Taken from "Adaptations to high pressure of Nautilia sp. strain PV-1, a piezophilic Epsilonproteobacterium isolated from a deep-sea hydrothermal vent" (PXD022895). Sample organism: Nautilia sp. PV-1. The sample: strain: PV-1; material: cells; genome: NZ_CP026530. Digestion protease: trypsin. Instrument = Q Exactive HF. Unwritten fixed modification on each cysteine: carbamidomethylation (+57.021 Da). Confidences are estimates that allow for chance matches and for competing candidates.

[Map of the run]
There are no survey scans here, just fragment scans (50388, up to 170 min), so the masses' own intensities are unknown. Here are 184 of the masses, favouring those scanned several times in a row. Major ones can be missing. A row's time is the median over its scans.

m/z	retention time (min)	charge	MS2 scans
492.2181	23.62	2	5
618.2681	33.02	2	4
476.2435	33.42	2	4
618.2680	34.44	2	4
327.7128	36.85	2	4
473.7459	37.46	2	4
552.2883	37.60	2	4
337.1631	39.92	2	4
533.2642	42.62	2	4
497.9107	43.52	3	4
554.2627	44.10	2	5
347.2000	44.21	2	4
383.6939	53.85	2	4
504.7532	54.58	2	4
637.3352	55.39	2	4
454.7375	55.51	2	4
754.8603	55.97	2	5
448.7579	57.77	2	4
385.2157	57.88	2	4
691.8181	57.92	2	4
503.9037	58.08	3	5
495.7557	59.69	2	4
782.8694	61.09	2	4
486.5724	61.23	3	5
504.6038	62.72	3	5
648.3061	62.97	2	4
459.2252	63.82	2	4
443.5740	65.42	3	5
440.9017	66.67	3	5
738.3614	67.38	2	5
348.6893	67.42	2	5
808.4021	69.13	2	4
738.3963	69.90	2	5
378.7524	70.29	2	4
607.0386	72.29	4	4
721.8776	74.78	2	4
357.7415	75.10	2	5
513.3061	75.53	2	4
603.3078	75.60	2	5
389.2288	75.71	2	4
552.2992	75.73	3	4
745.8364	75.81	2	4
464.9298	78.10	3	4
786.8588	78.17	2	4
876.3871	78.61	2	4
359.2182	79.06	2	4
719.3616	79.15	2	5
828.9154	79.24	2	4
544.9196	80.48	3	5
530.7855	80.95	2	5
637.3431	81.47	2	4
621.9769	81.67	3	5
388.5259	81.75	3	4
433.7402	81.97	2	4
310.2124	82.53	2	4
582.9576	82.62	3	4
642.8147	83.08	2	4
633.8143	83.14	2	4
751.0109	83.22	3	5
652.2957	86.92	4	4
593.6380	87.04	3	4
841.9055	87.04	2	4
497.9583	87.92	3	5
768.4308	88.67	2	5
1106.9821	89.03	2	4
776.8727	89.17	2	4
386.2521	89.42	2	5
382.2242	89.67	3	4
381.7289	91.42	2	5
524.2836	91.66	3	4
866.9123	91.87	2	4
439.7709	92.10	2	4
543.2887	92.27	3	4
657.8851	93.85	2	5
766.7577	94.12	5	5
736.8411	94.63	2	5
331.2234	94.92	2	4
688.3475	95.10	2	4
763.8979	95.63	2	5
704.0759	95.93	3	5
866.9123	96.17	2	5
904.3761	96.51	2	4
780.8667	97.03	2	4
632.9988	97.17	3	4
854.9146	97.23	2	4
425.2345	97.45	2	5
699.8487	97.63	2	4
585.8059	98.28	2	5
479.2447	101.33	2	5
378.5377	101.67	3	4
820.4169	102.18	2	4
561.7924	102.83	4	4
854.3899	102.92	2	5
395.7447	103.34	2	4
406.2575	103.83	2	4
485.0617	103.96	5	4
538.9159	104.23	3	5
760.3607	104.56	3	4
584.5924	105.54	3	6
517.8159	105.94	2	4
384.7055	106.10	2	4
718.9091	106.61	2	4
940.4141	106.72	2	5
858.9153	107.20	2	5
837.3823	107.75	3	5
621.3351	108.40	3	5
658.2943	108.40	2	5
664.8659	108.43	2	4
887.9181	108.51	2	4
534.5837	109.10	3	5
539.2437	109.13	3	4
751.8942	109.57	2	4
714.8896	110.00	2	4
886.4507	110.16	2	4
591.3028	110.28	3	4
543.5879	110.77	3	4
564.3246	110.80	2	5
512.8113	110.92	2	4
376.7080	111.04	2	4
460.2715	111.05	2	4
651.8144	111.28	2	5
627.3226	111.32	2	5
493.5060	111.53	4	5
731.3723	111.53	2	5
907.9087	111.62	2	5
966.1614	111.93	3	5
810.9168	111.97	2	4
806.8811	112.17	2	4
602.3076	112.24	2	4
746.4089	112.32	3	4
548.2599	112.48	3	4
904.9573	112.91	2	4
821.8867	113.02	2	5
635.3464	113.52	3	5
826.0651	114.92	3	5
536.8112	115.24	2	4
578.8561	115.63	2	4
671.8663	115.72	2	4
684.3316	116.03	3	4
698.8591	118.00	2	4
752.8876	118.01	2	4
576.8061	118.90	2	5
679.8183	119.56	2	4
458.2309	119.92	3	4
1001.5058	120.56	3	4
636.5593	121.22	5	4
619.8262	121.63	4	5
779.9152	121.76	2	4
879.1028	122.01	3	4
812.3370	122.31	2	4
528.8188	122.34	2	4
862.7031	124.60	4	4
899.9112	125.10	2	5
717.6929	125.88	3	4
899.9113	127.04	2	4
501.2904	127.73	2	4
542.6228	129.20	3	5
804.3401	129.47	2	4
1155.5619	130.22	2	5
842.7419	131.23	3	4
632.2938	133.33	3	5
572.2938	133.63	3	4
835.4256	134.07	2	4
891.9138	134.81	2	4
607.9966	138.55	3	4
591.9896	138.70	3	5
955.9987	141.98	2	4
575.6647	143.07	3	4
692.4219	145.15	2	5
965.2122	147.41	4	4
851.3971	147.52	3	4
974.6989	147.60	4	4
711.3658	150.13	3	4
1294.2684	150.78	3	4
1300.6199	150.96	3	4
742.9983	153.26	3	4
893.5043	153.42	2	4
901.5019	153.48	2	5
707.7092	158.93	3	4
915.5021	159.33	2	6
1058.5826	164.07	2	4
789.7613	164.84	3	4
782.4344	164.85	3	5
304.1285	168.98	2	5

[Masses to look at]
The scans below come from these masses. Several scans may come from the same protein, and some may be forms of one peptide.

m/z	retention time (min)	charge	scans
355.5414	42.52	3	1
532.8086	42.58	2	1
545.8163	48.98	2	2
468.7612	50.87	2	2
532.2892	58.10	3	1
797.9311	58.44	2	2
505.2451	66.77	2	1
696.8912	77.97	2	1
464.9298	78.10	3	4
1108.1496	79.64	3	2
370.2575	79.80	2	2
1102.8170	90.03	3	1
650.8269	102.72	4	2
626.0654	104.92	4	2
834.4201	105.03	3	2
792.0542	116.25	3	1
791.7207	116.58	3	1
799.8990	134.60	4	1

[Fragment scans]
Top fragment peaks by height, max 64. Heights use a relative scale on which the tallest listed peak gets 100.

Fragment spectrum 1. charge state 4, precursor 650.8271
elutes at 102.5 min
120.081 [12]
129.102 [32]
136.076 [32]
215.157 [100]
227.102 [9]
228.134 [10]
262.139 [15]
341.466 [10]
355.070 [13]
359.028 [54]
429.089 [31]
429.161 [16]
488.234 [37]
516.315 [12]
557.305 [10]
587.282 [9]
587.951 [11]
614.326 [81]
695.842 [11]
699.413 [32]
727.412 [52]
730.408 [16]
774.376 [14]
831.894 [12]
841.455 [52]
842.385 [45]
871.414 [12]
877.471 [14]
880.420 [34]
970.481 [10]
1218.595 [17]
Peak annotations: {"F immonium": 120.081, "y(1)-18": 129.102, "int PE": 227.102, "int LN": 228.134, "y(2)": 262.139, "int PDTD": 429.161, "y(4)": 488.234, "b(5)": 557.305, "y(15)^3": 587.282, "b(6)": 614.326, "a(7)": 699.413, "b(7)": 727.412, "y(13)^2": 774.376, "y(14)^2": 831.894, "b(8)": 841.455, "y(7)": 842.385, "y(15)-18^2": 871.414, "y(15)^2": 880.420, "y(8)": 970.481, "y(10)": 1218.595}
Assignment: ARESLGLNPDTDIFTKPEQPEDK
Confidence in the match: 0.99
From: Aconitate hydratase B (acnB, B9L6J0, Nautilia profundicola)

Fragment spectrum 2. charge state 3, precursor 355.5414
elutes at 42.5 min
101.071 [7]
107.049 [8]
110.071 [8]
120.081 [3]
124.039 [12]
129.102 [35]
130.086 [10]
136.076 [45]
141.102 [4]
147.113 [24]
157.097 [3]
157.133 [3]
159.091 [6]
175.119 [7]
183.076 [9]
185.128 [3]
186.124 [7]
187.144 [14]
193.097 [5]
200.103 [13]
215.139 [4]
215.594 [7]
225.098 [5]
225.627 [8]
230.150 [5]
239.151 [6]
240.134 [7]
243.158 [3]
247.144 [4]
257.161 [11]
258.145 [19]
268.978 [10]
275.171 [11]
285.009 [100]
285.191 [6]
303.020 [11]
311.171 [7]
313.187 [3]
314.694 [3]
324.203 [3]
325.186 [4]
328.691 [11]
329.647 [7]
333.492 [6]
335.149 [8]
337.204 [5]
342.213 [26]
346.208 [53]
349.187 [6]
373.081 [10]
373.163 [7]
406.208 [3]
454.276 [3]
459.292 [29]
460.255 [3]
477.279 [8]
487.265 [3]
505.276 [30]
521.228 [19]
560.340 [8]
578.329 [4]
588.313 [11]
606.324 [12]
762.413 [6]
Peak annotations: {"Q immonium": 101.071, "y(1)-18": 129.102, "y(1)-17": 130.086, "Y immonium": 136.076, "y(1)": 147.113, "int GV": 157.097, "int LA-28": 157.133, "int LA": 185.128, "b(2)": 186.124, "int TL-28": 187.144, "int AQ": 200.103, "int TL": 215.139, "y(4)^2": 230.150, "y(2)-18": 257.161, "y(2)-17": 258.145, "y(2)": 275.171, "b(3)": 285.191, "int LAQ": 313.187, "b(4)-18": 324.203, "b(4)-17": 325.186, "b(4)": 342.213, "y(3)": 346.208, "y(4)": 459.292, "a(5)": 477.279, "b(5)-18": 487.265, "b(5)": 505.276, "y(5)": 560.340, "a(6)": 578.329, "b(6)-18": 588.313, "b(6)": 606.324, "y(7)-18": 762.413}
Assignment: KGVGYTLAQK
Confidence in the match: 0.99
From: Aconitate hydratase B (acnB, B9L6J0, Nautilia profundicola)

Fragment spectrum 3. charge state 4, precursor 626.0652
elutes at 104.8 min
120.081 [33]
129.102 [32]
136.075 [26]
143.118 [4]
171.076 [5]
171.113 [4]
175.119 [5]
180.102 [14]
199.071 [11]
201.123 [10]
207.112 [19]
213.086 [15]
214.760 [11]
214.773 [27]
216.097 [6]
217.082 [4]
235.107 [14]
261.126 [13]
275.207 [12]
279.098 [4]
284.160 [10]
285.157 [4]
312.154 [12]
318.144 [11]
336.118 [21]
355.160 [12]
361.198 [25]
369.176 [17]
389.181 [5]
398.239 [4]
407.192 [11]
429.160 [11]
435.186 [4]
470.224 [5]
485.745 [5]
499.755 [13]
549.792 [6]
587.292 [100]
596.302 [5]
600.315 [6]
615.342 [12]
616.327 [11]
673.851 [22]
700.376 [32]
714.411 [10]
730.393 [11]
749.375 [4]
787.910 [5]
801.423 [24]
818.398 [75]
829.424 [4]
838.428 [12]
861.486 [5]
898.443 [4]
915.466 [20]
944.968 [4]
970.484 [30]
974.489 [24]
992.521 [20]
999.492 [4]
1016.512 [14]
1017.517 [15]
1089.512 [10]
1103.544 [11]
Peak annotations: {"F immonium": 120.081, "y(1)-18": 129.102, "b(2)-18": 199.071, "b(2)": 217.082, "y(2)": 275.207, "int GLN": 285.157, "b(3)-18": 312.154, "int PEQ": 355.160, "b(4)-18": 369.176, "int LGLN": 398.239, "int PDTD": 429.160, "int PEDK": 470.224, "y(8)^2": 485.745, "y(9)^2": 549.792, "b(6)-18": 596.302, "y(10)^2": 600.315, "y(5)": 616.327, "y(11)^2": 673.851, "y(12)^2": 730.393, "y(13)^2": 787.910, "y(14)-18^2": 829.424, "y(14)^2": 838.428, "y(8)": 970.484}
Assignment: ESLGLNPDTDIFTKPEQPEDKK
Confidence in the match: 0.90
From: Aconitate hydratase B (acnB, B9L6J0, Nautilia profundicola)

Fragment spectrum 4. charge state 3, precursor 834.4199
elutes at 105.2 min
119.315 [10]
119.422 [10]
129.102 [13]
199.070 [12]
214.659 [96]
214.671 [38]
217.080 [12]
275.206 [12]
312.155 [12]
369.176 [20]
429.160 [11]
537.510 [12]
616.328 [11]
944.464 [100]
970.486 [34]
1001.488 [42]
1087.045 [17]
The same neutral mass as scan 3, at another charge and at about the same time. Shared peaks include that scan's b(2), y(2), y(5) and y(8).
Peak annotations: {"y(1)-18": 129.102, "b(2)-18": 199.070, "b(2)": 217.080, "y(2)": 275.206, "b(3)-18": 312.155, "b(4)-18": 369.176, "int PDTD": 429.160, "y(5)": 616.328, "y(16)^2": 944.464, "y(8)": 970.486, "y(17)^2": 1001.488}
Assignment: ESLGLNPDTDIFTKPEQPEDKK
Confidence in the match: 0.90
From: Aconitate hydratase B (acnB, B9L6J0, Nautilia profundicola)

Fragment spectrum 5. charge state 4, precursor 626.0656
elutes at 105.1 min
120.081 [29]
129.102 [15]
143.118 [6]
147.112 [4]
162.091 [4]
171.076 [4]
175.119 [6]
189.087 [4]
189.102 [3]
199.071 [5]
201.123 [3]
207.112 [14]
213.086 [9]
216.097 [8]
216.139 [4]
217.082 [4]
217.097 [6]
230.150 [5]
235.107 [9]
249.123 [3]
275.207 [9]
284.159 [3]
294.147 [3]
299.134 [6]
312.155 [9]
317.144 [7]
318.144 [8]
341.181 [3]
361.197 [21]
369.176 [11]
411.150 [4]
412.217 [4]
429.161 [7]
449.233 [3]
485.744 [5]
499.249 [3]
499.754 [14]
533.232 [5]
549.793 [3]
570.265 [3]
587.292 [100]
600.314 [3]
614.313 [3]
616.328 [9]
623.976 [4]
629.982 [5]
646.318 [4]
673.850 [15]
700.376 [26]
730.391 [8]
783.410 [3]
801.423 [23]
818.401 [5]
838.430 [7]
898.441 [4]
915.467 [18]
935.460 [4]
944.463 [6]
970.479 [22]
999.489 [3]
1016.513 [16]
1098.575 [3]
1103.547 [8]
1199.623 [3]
The same precursor as scan 3 and at about the same time. Recurring here: scan 3's y(5), y(8), y(8)^2, y(9)^2, y(10)^2, y(11)^2, y(12)^2 and y(14)^2.
Peak annotations: {"F immonium": 120.081, "y(1)-18": 129.102, "y(1)": 147.112, "a(2)": 189.087, "b(2)-18": 199.071, "b(2)": 217.082, "y(2)": 275.207, "b(3)-18": 312.155, "b(4)-18": 369.176, "int PDTD": 429.161, "y(8)^2": 485.744, "y(9)^2": 549.793, "y(10)^2": 600.314, "b(6)": 614.313, "y(5)": 616.328, "y(16)^3": 629.982, "y(11)^2": 673.850, "y(12)^2": 730.391, "y(14)^2": 838.430, "y(16)-18^2": 935.460, "y(16)^2": 944.463, "y(8)": 970.479, "y(9)": 1098.575, "y(10)": 1199.623}
Assignment: ESLGLNPDTDIFTKPEQPEDKK
Confidence in the match: 0.99
From: Aconitate hydratase B (acnB, B9L6J0, Nautilia profundicola)

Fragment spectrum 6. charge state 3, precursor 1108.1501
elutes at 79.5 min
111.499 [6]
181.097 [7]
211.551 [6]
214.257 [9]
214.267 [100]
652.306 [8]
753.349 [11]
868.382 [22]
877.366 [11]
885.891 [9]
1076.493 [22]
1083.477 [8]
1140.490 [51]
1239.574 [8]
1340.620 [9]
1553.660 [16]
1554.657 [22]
Peak annotations: {"y(6)": 652.306, "y(7)": 753.349, "y(8)": 868.382, "b(8)": 877.366, "y(11)-64": 1076.493, "y(10)": 1083.477, "y(11)": 1140.490, "y(12)": 1239.574, "y(13)": 1340.620, "b(14)": 1553.660, "y(15)-17": 1554.657}
Assignment: ACGM[+15.9949]EGVRPGMYVEPTCATVGSQDTTGAM[+15.9949]TR
Confidence in the match: 0.80
Runners-up: ACGMEGVRPGM[+15.9949]YVEPTCATVGSQDTTGAM[+15.9949]TR - 0.10
From: Aconitate hydratase B (acnB, B9L6J0, Nautilia profundicola)

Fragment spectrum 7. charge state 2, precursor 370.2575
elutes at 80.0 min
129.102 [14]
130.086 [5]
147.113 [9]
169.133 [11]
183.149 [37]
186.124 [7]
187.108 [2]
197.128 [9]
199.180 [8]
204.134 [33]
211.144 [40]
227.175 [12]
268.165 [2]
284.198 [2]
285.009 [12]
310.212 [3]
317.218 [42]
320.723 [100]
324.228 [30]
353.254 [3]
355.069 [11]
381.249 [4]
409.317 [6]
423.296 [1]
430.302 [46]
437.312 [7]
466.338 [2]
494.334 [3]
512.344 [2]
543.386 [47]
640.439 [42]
Peak annotations: {"y(1)-18": 129.102, "y(1)-17": 130.086, "y(1)": 147.113, "a(2)": 169.133, "int PL-28": 183.149, "y(2)-18": 186.124, "y(2)-17": 187.108, "b(2)": 197.128, "int LI-28": 199.180, "y(2)": 204.134, "int PL": 211.144, "int LI": 227.175, "int IIG": 284.198, "b(3)": 310.212, "y(3)": 317.218, "y(6)^2": 320.723, "int PLI": 324.228, "b(4)": 423.296, "y(4)": 430.302, "int PLII": 437.312, "int PLIIG": 494.334, "y(5)": 543.386, "y(6)": 640.439}
Assignment: VPLIIGK
Confidence in the match: 0.99
From: Aconitate hydratase B (acnB, B9L6J0, Nautilia profundicola)

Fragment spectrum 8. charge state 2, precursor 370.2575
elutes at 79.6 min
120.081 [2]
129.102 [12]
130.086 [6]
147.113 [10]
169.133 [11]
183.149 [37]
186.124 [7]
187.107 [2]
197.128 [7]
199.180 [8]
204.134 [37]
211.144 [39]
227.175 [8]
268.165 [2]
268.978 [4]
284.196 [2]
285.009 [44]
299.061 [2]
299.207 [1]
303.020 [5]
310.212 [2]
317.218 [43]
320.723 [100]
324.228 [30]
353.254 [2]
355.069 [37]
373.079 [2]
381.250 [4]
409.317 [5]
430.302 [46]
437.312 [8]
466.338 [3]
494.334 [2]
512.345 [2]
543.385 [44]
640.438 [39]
The same precursor as scan 7 and at about the same time. Shared peaks include that scan's b(3), y(1), y(2), y(3), y(4), y(5), y(6) and y(6)^2.
Peak annotations: {"y(1)-18": 129.102, "y(1)-17": 130.086, "y(1)": 147.113, "a(2)": 169.133, "int PL-28": 183.149, "y(2)-18": 186.124, "y(2)-17": 187.107, "b(2)": 197.128, "int LI-28": 199.180, "y(2)": 204.134, "int PL": 211.144, "int LI": 227.175, "int IIG": 284.196, "y(3)-18": 299.207, "b(3)": 310.212, "y(3)": 317.218, "y(6)^2": 320.723, "int PLI": 324.228, "y(4)": 430.302, "int PLII": 437.312, "int PLIIG": 494.334, "y(5)": 543.385, "y(6)": 640.438}
Assignment: VPLIIGK
Confidence in the match: 0.99
From: Aconitate hydratase B (acnB, B9L6J0, Nautilia profundicola)

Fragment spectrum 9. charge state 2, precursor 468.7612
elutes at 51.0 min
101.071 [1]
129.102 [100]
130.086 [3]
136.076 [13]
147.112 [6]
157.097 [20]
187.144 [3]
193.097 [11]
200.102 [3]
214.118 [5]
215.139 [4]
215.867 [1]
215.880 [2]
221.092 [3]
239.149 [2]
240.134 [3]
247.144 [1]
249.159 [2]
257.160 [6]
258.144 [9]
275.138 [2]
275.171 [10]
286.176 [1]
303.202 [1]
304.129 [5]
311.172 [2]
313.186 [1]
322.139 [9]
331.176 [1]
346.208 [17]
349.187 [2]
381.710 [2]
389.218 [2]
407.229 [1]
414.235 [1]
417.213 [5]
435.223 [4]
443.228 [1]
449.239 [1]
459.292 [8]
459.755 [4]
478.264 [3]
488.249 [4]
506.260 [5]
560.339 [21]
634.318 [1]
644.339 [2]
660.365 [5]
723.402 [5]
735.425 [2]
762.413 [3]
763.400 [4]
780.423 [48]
Against scan 2, the neutral mass is about 128.09 Da lighter. The peaks in common include scan 2's y(1), y(2), y(3), y(4) and y(5). Moved by the same mass: that scan's b(3) to 157.097 (b(2) here), b(4) to 214.118 (b(3) here).
Peak annotations: {"Q immonium": 101.071, "a(2)": 129.102, "y(1)-17": 130.086, "Y immonium": 136.076, "y(1)": 147.112, "b(2)": 157.097, "int TL-28": 187.144, "int GY-28": 193.097, "int AQ": 200.102, "b(3)": 214.118, "int TL": 215.139, "int GY": 221.092, "y(2)-18": 257.160, "y(2)-17": 258.144, "y(2)": 275.171, "int TLA": 286.176, "int GYT-18": 304.129, "int LAQ": 313.186, "int GYT": 322.139, "y(3)": 346.208, "y(7)-18^2": 381.710, "int TLAQ": 414.235, "int GYTL": 435.223, "int YTLA": 449.239, "y(4)": 459.292, "precursor-18^2": 459.755, "y(5)": 560.339, "b(7)-18": 644.339, "y(6)": 723.402, "y(7)-18": 762.413, "y(7)-17": 763.400, "y(7)": 780.423}
Assignment: GVGYTLAQK
Confidence in the match: 0.99
From: Aconitate hydratase B (acnB, B9L6J0, Nautilia profundicola)

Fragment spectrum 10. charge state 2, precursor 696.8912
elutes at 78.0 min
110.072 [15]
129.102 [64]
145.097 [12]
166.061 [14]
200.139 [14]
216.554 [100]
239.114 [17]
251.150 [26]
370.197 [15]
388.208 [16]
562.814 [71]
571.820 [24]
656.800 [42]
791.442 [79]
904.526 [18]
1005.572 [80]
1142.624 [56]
Peak annotations: {"H immonium": 110.072, "int HT": 239.114, "b(2)": 251.150, "b(3)-18": 370.197, "b(3)": 388.208, "y(10)-18^2": 562.814, "y(10)^2": 571.820, "y(7)": 791.442, "y(8)": 904.526, "y(9)": 1005.572, "y(10)": 1142.624}
Assignment: LHHTLPAFITSR
Confidence in the match: 0.90
From: Aconitate hydratase B (acnB, B9L6J0, Nautilia profundicola)

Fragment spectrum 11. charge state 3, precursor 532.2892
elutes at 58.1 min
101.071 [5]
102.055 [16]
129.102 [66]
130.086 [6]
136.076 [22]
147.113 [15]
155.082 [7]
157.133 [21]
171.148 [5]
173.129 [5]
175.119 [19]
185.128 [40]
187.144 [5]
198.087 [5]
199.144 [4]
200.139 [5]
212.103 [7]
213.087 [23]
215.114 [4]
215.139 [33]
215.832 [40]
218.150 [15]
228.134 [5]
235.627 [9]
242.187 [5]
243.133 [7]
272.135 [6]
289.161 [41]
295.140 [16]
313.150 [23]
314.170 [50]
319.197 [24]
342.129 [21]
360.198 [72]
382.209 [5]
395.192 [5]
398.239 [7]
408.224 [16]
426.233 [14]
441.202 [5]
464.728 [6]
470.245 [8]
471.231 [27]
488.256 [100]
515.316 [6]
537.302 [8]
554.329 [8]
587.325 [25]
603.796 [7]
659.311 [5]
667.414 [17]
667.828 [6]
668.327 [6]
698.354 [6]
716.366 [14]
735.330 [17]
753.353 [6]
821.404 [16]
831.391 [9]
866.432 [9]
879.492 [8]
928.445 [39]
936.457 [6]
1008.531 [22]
Peak annotations: {"Q immonium": 101.071, "E immonium": 102.055, "y(1)": 175.119, "int TL-28": 187.144, "int VQ-28": 200.139, "int PN": 212.103, "int PD": 213.087, "y(2)-17": 215.114, "int TL": 215.139, "int VQ": 228.134, "b(2)": 242.187, "y(3)-17": 272.135, "y(3)": 289.161, "int PNT-18": 295.140, "int PNT": 313.150, "int PDE": 342.129, "y(4)": 360.198, "int PNTL": 426.233, "y(9)^2": 464.728, "y(5)-17": 471.231, "y(5)": 488.256, "b(5)-17": 537.302, "b(5)": 554.329, "y(6)": 587.325, "b(6)": 667.414, "y(7)-18": 698.354, "y(7)": 716.366, "y(8)": 831.391, "b(8)": 879.492, "y(9)": 928.445, "b(9)": 1008.531}
Assignment: LKPNTLPDEVQAGGR
Confidence in the match: 0.98
From: Aconitate hydratase B (acnB, B9L6J0, Nautilia profundicola)

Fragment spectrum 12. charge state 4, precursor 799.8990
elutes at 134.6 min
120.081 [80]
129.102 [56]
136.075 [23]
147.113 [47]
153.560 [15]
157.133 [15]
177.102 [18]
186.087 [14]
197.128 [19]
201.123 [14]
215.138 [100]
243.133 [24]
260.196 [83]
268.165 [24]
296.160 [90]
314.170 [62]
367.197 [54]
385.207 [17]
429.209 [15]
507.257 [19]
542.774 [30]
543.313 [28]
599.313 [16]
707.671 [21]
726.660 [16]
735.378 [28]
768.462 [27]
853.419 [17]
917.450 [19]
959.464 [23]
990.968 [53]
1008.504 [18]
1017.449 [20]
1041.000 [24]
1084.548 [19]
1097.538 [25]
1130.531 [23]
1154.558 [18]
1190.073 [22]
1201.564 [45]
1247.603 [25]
Peak annotations: {"F immonium": 120.081, "y(1)-18": 129.102, "Y immonium": 136.075, "y(1)": 147.113, "int NA": 186.087, "a(2)": 215.138, "b(2)": 243.133, "y(2)": 260.196, "b(3)-18": 296.160, "b(3)": 314.170, "b(4)-18": 367.197, "b(4)": 385.207, "y(5)": 543.313, "y(7)": 768.462, "y(15)^2": 853.419, "y(16)^2": 917.450, "y(17)^2": 990.968, "y(20)^2": 1154.558, "y(21)^2": 1190.073}
Assignment: ELAALGFNADLVM[+15.9949]QSFCHTAAYPKPADIK isolated at M+2
Confidence in the match: 0.90
From: Aconitate hydratase B (acnB, B9L6J0, Nautilia profundicola)

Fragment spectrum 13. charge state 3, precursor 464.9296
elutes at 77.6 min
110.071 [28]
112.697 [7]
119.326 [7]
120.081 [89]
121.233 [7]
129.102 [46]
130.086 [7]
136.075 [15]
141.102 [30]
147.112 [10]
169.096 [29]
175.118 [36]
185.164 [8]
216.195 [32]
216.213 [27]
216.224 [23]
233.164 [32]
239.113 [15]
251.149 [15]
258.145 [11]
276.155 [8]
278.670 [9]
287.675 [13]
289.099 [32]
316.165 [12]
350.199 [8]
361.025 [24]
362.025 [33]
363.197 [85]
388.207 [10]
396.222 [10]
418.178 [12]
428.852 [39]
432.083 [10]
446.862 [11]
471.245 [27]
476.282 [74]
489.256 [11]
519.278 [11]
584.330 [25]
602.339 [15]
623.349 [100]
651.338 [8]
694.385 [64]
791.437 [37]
The same neutral mass as scan 10, in a different charge state and at about the same time. Recurring here: scan 10's b(2), b(3) and y(7).
Peak annotations: {"H immonium": 110.071, "F immonium": 120.081, "int PA-28": 141.102, "int PA": 169.096, "y(1)": 175.118, "int HT": 239.113, "b(2)": 251.149, "int PAF": 316.165, "b(6)^2": 350.199, "y(3)": 363.197, "b(3)": 388.207, "y(7)^2": 396.222, "b(4)-18": 471.245, "y(4)": 476.282, "b(4)": 489.256, "b(5)-18": 584.330, "b(5)": 602.339, "y(5)": 623.349, "y(6)": 694.385, "y(7)": 791.437}
Assignment: LHHTLPAFITSR
Confidence in the match: 0.99
From: Aconitate hydratase B (acnB, B9L6J0, Nautilia profundicola)

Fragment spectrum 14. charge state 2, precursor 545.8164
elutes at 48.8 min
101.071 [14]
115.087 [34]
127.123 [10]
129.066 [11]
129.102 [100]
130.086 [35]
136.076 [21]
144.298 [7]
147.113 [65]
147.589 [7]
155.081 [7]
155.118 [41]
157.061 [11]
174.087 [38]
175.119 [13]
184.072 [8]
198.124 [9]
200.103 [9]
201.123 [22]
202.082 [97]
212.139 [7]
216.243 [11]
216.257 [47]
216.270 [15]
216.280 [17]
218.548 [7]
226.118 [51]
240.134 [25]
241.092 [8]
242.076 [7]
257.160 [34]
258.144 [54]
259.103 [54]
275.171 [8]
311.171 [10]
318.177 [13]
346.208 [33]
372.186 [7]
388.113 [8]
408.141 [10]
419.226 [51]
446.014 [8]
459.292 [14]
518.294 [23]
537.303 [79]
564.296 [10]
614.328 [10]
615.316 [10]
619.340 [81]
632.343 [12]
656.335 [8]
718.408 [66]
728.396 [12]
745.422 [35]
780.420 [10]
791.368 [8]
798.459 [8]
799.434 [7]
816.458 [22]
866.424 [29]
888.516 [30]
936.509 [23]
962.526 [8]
Compared with scan 2, the neutral mass is about 26.02 Da heavier. The peaks in common include scan 2's y(1), y(2), y(3) and y(4). Moved by the same mass: that scan's b(2) to 212.139, b(6) to 632.343.
Peak annotations: {"Q immonium": 101.071, "a(1)": 127.123, "y(1)-18": 129.102, "y(1)-17": 130.086, "Y immonium": 136.076, "y(1)": 147.113, "b(1)": 155.118, "b(2)": 212.139, "y(2)-18": 257.160, "y(2)-17": 258.144, "y(2)": 275.171, "y(3)": 346.208, "y(4)": 459.292, "precursor-17^2": 537.303, "b(6)-18": 614.328, "b(6)-17": 615.316, "b(6)": 632.343, "b(7)-17": 728.396, "b(7)": 745.422, "y(7)": 780.420, "b(8)-17": 799.434, "b(8)": 816.458, "y(9)": 936.509}
Assignment: [+26.0157]-KGVGYTLAQK
Confidence in the match: 0.85
Runners-up: anything else - 0.15
From: Aconitate hydratase B (acnB, B9L6J0, Nautilia profundicola)

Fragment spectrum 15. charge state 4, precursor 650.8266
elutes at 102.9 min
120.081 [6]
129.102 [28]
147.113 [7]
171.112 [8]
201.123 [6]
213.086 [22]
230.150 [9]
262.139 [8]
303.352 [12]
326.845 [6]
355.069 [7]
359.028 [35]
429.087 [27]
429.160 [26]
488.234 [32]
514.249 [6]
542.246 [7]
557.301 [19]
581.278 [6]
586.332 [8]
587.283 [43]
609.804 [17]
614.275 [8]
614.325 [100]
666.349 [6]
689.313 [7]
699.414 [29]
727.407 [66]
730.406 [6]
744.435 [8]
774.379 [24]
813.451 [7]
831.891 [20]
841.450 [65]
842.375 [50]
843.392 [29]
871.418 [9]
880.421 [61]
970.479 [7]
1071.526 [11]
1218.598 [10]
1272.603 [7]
The same precursor as scan 1 and at about the same time. Shared peaks include that scan's y(2), y(4), y(8), y(10), y(13)^2, y(14)^2, y(15)^2 and y(15)^3.
Peak annotations: {"F immonium": 120.081, "y(1)-18": 129.102, "y(1)": 147.113, "int LG": 171.112, "int SL": 201.123, "int PD": 213.086, "int TK": 230.150, "y(2)": 262.139, "int PDTD": 429.160, "y(4)": 488.234, "int PDTDI": 542.246, "b(5)": 557.301, "a(6)": 586.332, "y(15)^3": 587.283, "y(10)^2": 609.804, "b(6)": 614.325, "y(11)^2": 666.349, "int PDTDIF": 689.313, "a(7)": 699.414, "b(7)": 727.407, "y(13)^2": 774.379, "a(8)": 813.451, "y(14)^2": 831.891, "b(8)": 841.450, "y(15)-18^2": 871.418, "y(15)^2": 880.421, "y(8)": 970.479, "y(9)": 1071.526, "y(10)": 1218.598}
Assignment: ARESLGLNPDTDIFTKPEQPEDK
Confidence in the match: 0.99
From: Aconitate hydratase B (acnB, B9L6J0, Nautilia profundicola)

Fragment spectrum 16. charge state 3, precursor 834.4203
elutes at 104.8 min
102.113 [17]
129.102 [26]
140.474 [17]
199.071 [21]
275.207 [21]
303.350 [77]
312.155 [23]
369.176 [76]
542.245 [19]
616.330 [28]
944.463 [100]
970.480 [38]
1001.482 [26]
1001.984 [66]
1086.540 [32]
The same precursor as scan 4 and at about the same time. The peaks in common include that scan's y(2), y(5), y(8), y(16)^2 and y(17)^2.
Peak annotations: {"y(1)-18": 129.102, "b(2)-18": 199.071, "y(2)": 275.207, "b(3)-18": 312.155, "b(4)-18": 369.176, "int PDTDI": 542.245, "y(5)": 616.330, "y(16)^2": 944.463, "y(8)": 970.480, "y(17)^2": 1001.482, "y(19)^2": 1086.540}
Assignment: ESLGLNPDTDIFTKPEQPEDKK
Confidence in the match: 0.90
From: Aconitate hydratase B (acnB, B9L6J0, Nautilia profundicola)

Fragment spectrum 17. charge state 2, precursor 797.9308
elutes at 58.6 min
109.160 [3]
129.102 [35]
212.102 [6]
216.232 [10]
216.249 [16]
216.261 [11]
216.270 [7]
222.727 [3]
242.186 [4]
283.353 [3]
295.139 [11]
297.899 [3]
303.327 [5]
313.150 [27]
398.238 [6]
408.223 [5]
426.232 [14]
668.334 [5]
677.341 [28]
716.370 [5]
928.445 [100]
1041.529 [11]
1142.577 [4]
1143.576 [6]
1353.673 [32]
The same neutral mass as scan 11, at another charge. The peaks in common include that scan's b(2), y(7) and y(9).
Peak annotations: {"int PN": 212.102, "b(2)": 242.186, "int PNT-18": 295.139, "int PNT": 313.150, "int PNTL": 426.232, "y(13)-18^2": 668.334, "y(13)^2": 677.341, "y(7)": 716.370, "y(9)": 928.445, "y(10)": 1041.529, "y(11)": 1142.577, "y(11) M+1": 1143.576, "y(13)": 1353.673}
Assignment: LKPNTLPDEVQAGGR
Confidence in the match: 0.90
From: Aconitate hydratase B (acnB, B9L6J0, Nautilia profundicola)

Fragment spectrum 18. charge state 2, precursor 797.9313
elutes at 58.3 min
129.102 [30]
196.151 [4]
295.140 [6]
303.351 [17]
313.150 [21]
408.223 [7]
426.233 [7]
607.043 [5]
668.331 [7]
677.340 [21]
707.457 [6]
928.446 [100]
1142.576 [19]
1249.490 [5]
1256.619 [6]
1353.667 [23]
The same precursor as scan 17 and at about the same time. The peaks in common include that scan's y(9), y(11), y(13) and y(13)^2.
Peak annotations: {"int PNT-18": 295.140, "int PNT": 313.150, "int PNTL": 426.233, "y(13)-18^2": 668.331, "y(13)^2": 677.340, "y(9)": 928.446, "y(11)": 1142.576, "y(12)": 1256.619, "y(13)": 1353.667}
Assignment: LKPNTLPDEVQAGGR
Confidence in the match: 0.90
From: Aconitate hydratase B (acnB, B9L6J0, Nautilia profundicola)

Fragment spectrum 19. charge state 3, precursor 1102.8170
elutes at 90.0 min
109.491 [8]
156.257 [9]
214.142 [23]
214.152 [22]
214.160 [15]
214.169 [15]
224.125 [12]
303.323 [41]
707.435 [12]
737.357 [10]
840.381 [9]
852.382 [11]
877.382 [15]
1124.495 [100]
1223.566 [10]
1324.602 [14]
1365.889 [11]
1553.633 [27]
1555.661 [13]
Peak annotations: {"y(7)": 737.357, "y(8)": 852.382, "y(17)^2": 877.382, "y(11)": 1124.495, "y(12)": 1223.566, "y(13)": 1324.602, "b(14)": 1553.633, "y(15)": 1555.661}
Assignment: ACGMEGVRPGM[+15.9949]YVEPTCATVGSQDTTGAMTR
Confidence in the match: 0.30
Runners-up: ACGM[+15.9949]EGVRPGMYVEPTCATVGSQDTTGAMTR - 0.30; anything else - 0.40
From: Aconitate hydratase B (acnB, B9L6J0, Nautilia profundicola), if the peptide is right

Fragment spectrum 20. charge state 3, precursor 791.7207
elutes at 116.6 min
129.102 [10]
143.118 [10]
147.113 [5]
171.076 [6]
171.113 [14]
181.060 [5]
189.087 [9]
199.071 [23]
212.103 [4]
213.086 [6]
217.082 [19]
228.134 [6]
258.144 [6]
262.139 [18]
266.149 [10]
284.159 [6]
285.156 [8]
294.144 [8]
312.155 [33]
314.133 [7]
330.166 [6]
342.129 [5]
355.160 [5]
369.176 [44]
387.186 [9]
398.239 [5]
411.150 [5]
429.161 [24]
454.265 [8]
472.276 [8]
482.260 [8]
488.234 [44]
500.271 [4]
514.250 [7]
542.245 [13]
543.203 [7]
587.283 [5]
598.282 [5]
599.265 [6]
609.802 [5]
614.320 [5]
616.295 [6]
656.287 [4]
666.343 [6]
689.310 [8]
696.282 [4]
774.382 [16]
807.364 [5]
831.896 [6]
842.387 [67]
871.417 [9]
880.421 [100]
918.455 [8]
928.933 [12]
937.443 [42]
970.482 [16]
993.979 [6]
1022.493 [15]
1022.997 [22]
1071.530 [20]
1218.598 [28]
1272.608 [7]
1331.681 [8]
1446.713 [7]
Against scan 3, this peptide measures about 128.09 Da lighter. Recurring here: scan 3's b(2). Shifted by that mass, divided by the ion's charge: that scan's y(2) to 147.113 (y(1) here), y(5) to 488.234 (y(4) here), y(8) to 842.387 (y(7) here), y(11)^2 to 609.802 (y(10)^2 here), y(12)^2 to 666.343 (y(11)^2 here).
Peak annotations: {"y(1)-18": 129.102, "int LG-28": 143.118, "y(1)": 147.113, "int LG": 171.113, "a(2)": 189.087, "b(2)-18": 199.071, "int NP": 212.103, "int PD": 213.086, "b(2)": 217.082, "int LN": 228.134, "int SLG": 258.144, "y(2)": 262.139, "int GLN": 285.156, "b(3)-18": 312.155, "int PDT": 314.133, "b(3)": 330.166, "int PED": 342.129, "int PEQ": 355.160, "b(4)-18": 369.176, "b(4)": 387.186, "int LGLN": 398.239, "int PDTD": 429.161, "a(5)": 472.276, "b(5)-18": 482.260, "y(4)": 488.234, "b(5)": 500.271, "int PDTDI": 542.245, "y(5)-18": 598.282, "y(5)-17": 599.265, "y(10)^2": 609.802, "b(6)": 614.320, "y(5)": 616.295, "y(11)^2": 666.343, "int PDTDIF": 689.310, "int PEQPED": 696.282, "y(13)^2": 774.382, "y(14)^2": 831.896, "y(7)": 842.387, "y(15)-18^2": 871.417, "y(15)^2": 880.421, "y(16)-17^2": 928.933, "y(16)^2": 937.443, "y(8)": 970.482, "y(17)^2": 993.979, "y(18)^2": 1022.493, "y(18)^2 M+1": 1022.997, "y(9)": 1071.530, "y(10)": 1218.598, "y(11)": 1331.681, "y(12)": 1446.713}
Assignment: ESLGLNPDTDIFTKPEQPEDK
Confidence in the match: 0.99
From: Aconitate hydratase B (acnB, B9L6J0, Nautilia profundicola)

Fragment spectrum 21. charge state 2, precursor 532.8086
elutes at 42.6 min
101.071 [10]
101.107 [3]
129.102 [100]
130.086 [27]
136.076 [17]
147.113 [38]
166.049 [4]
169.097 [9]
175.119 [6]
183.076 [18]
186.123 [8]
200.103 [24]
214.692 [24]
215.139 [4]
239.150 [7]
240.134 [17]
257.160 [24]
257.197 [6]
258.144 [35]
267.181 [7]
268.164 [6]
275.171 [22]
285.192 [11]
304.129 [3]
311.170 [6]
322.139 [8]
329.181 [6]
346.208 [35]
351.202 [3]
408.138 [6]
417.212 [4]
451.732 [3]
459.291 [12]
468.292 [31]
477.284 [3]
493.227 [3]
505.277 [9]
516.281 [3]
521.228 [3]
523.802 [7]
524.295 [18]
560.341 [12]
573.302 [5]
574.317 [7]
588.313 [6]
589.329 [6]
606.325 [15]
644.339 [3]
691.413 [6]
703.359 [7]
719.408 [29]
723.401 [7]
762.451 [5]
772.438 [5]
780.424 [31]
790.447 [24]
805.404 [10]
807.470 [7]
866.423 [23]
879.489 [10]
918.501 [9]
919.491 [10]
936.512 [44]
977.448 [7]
The same neutral mass as scan 2, at another charge and at about the same time. Shared peaks include that scan's b(3), b(5), b(6), y(1), y(2), y(3), y(4) and y(5).
Peak annotations: {"Q immonium": 101.071, "a(1)": 101.107, "y(1)-18": 129.102, "y(1)-17": 130.086, "Y immonium": 136.076, "y(1)": 147.113, "b(2)-17": 169.097, "b(2)": 186.123, "int AQ": 200.103, "int TL": 215.139, "y(2)-18": 257.160, "a(3)": 257.197, "y(2)-17": 258.144, "b(3)-18": 267.181, "b(3)-17": 268.164, "y(2)": 275.171, "b(3)": 285.192, "int GYT-18": 304.129, "int GYT": 322.139, "y(3)-17": 329.181, "y(3)": 346.208, "b(7)-18^2": 351.202, "y(4)": 459.291, "a(5)": 477.284, "b(5)": 505.277, "precursor-18^2": 523.802, "precursor-17^2": 524.295, "y(5)": 560.341, "b(6)-18": 588.313, "b(6)": 606.325, "a(7)": 691.413, "b(7)": 719.408, "y(6)": 723.401, "a(8)": 762.451, "b(8)-18": 772.438, "y(7)": 780.424, "b(8)": 790.447, "y(8)": 879.489, "b(9)": 918.501, "y(9)-17": 919.491, "y(9)": 936.512}
Assignment: KGVGYTLAQK
Confidence in the match: 0.99
From: Aconitate hydratase B (acnB, B9L6J0, Nautilia profundicola)

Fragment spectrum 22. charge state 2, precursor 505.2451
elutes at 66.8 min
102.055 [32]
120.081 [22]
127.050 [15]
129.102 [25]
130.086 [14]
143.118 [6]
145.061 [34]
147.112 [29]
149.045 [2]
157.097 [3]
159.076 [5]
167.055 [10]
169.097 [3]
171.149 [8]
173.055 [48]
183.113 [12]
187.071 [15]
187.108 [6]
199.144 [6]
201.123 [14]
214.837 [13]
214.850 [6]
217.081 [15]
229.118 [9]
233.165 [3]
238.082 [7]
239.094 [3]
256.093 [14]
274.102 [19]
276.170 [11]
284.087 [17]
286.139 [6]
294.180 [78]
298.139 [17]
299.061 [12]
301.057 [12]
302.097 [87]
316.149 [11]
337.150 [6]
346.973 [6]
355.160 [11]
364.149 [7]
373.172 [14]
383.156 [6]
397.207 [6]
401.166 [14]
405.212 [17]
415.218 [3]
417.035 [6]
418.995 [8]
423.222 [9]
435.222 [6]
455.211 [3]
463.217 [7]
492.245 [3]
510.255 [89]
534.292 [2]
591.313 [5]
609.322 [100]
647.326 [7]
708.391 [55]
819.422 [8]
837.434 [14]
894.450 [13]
Peak annotations: {"E immonium": 102.055, "F immonium": 120.081, "y(1)-18": 129.102, "y(1)-17": 130.086, "a(2)": 145.061, "y(1)": 147.112, "int GE-28": 159.076, "int VS-18": 169.097, "int VV-28": 171.149, "b(2)": 173.055, "int GE": 187.071, "int VS": 187.108, "int VV": 199.144, "int EV-28": 201.123, "int SE": 217.081, "int EV": 229.118, "a(3)": 274.102, "y(2)-18": 276.170, "b(3)-18": 284.087, "int GEV": 286.139, "y(2)": 294.180, "int VSE-18": 298.139, "b(3)": 302.097, "int VSE": 316.149, "int SEF": 364.149, "a(4)": 373.172, "b(4)-18": 383.156, "b(4)": 401.166, "y(3)-18": 405.212, "int EVVS": 415.218, "y(3)": 423.222, "int VSEF": 463.217, "y(4)-18": 492.245, "y(4)": 510.255, "y(5)-18": 591.313, "y(5)": 609.322, "y(6)": 708.391, "y(7)-18": 819.422, "y(7)": 837.434, "y(8)": 894.450}
Assignment: N[+0.9840]GEVVSEFK
Confidence in the match: 0.99
From: Aconitate hydratase B (acnB, B9L6J0, Nautilia profundicola)

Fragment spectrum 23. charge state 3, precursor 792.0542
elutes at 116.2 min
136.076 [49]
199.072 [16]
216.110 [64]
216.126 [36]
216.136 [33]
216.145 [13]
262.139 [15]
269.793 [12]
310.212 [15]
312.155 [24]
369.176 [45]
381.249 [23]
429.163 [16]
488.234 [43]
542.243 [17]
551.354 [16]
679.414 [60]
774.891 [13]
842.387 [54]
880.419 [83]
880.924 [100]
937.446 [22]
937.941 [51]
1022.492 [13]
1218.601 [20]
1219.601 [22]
Peak annotations: {"b(2)-18": 199.072, "y(2)": 262.139, "b(3)-18": 312.155, "b(4)-18": 369.176, "int PDTD": 429.163, "y(4)": 488.234, "int PDTDI": 542.243, "y(7)": 842.387, "y(15)^2": 880.419, "y(15)^2 M+1": 880.924, "y(16)^2": 937.446, "y(16)^2 M+1": 937.941, "y(18)^2": 1022.492, "y(10)": 1218.601, "y(10) M+1": 1219.601}
Assignment: ESLGLNPDTDIFTKPEQPEDK isolated at M+1
Confidence in the match: 0.90
From: Aconitate hydratase B (acnB, B9L6J0, Nautilia profundicola)

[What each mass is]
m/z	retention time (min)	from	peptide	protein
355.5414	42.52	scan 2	KGVGYTLAQK	acnB
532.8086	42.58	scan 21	KGVGYTLAQK	acnB
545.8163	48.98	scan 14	[+26.0157]-KGVGYTLAQK	acnB
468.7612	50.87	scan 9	GVGYTLAQK	acnB
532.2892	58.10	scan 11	LKPNTLPDEVQAGGR	acnB
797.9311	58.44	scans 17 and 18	LKPNTLPDEVQAGGR	acnB
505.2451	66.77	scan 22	N[+0.9840]GEVVSEFK	acnB
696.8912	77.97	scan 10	LHHTLPAFITSR	acnB
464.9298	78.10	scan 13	LHHTLPAFITSR	acnB
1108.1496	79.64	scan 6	ACGM[+15.9949]EGVRPGMYVEPTCATVGSQDTTGAM[+15.9949]TR (site uncertain)	acnB
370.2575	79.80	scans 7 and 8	VPLIIGK	acnB
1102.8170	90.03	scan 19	ACGMEGVRPGM[+15.9949]YVEPTCATVGSQDTTGAMTR (only a guess)	acnB, if the peptide is right
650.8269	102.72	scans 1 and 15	ARESLGLNPDTDIFTKPEQPEDK	acnB
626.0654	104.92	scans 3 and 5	ESLGLNPDTDIFTKPEQPEDKK	acnB
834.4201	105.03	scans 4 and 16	ESLGLNPDTDIFTKPEQPEDKK	acnB
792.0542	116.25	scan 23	ESLGLNPDTDIFTKPEQPEDK isolated at M+1	acnB
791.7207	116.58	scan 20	ESLGLNPDTDIFTKPEQPEDK	acnB
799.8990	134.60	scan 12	ELAALGFNADLVM[+15.9949]QSFCHTAAYPKPADIK isolated at M+2	acnB

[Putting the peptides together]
- Scans 1, 2, 3, 4, 5, 6, 7, 8, 9, 10, 11, 12, 13, 14, 15, 16, 17, 18, 20, 21, 22 and 23: 11 peptides of Aconitate hydratase B (acnB, B9L6J0, Nautilia profundicola). These scans cover residues 313-343, 349-381, 386-416 and 421-461 of its 864 residues. Scan 19 may belong here too.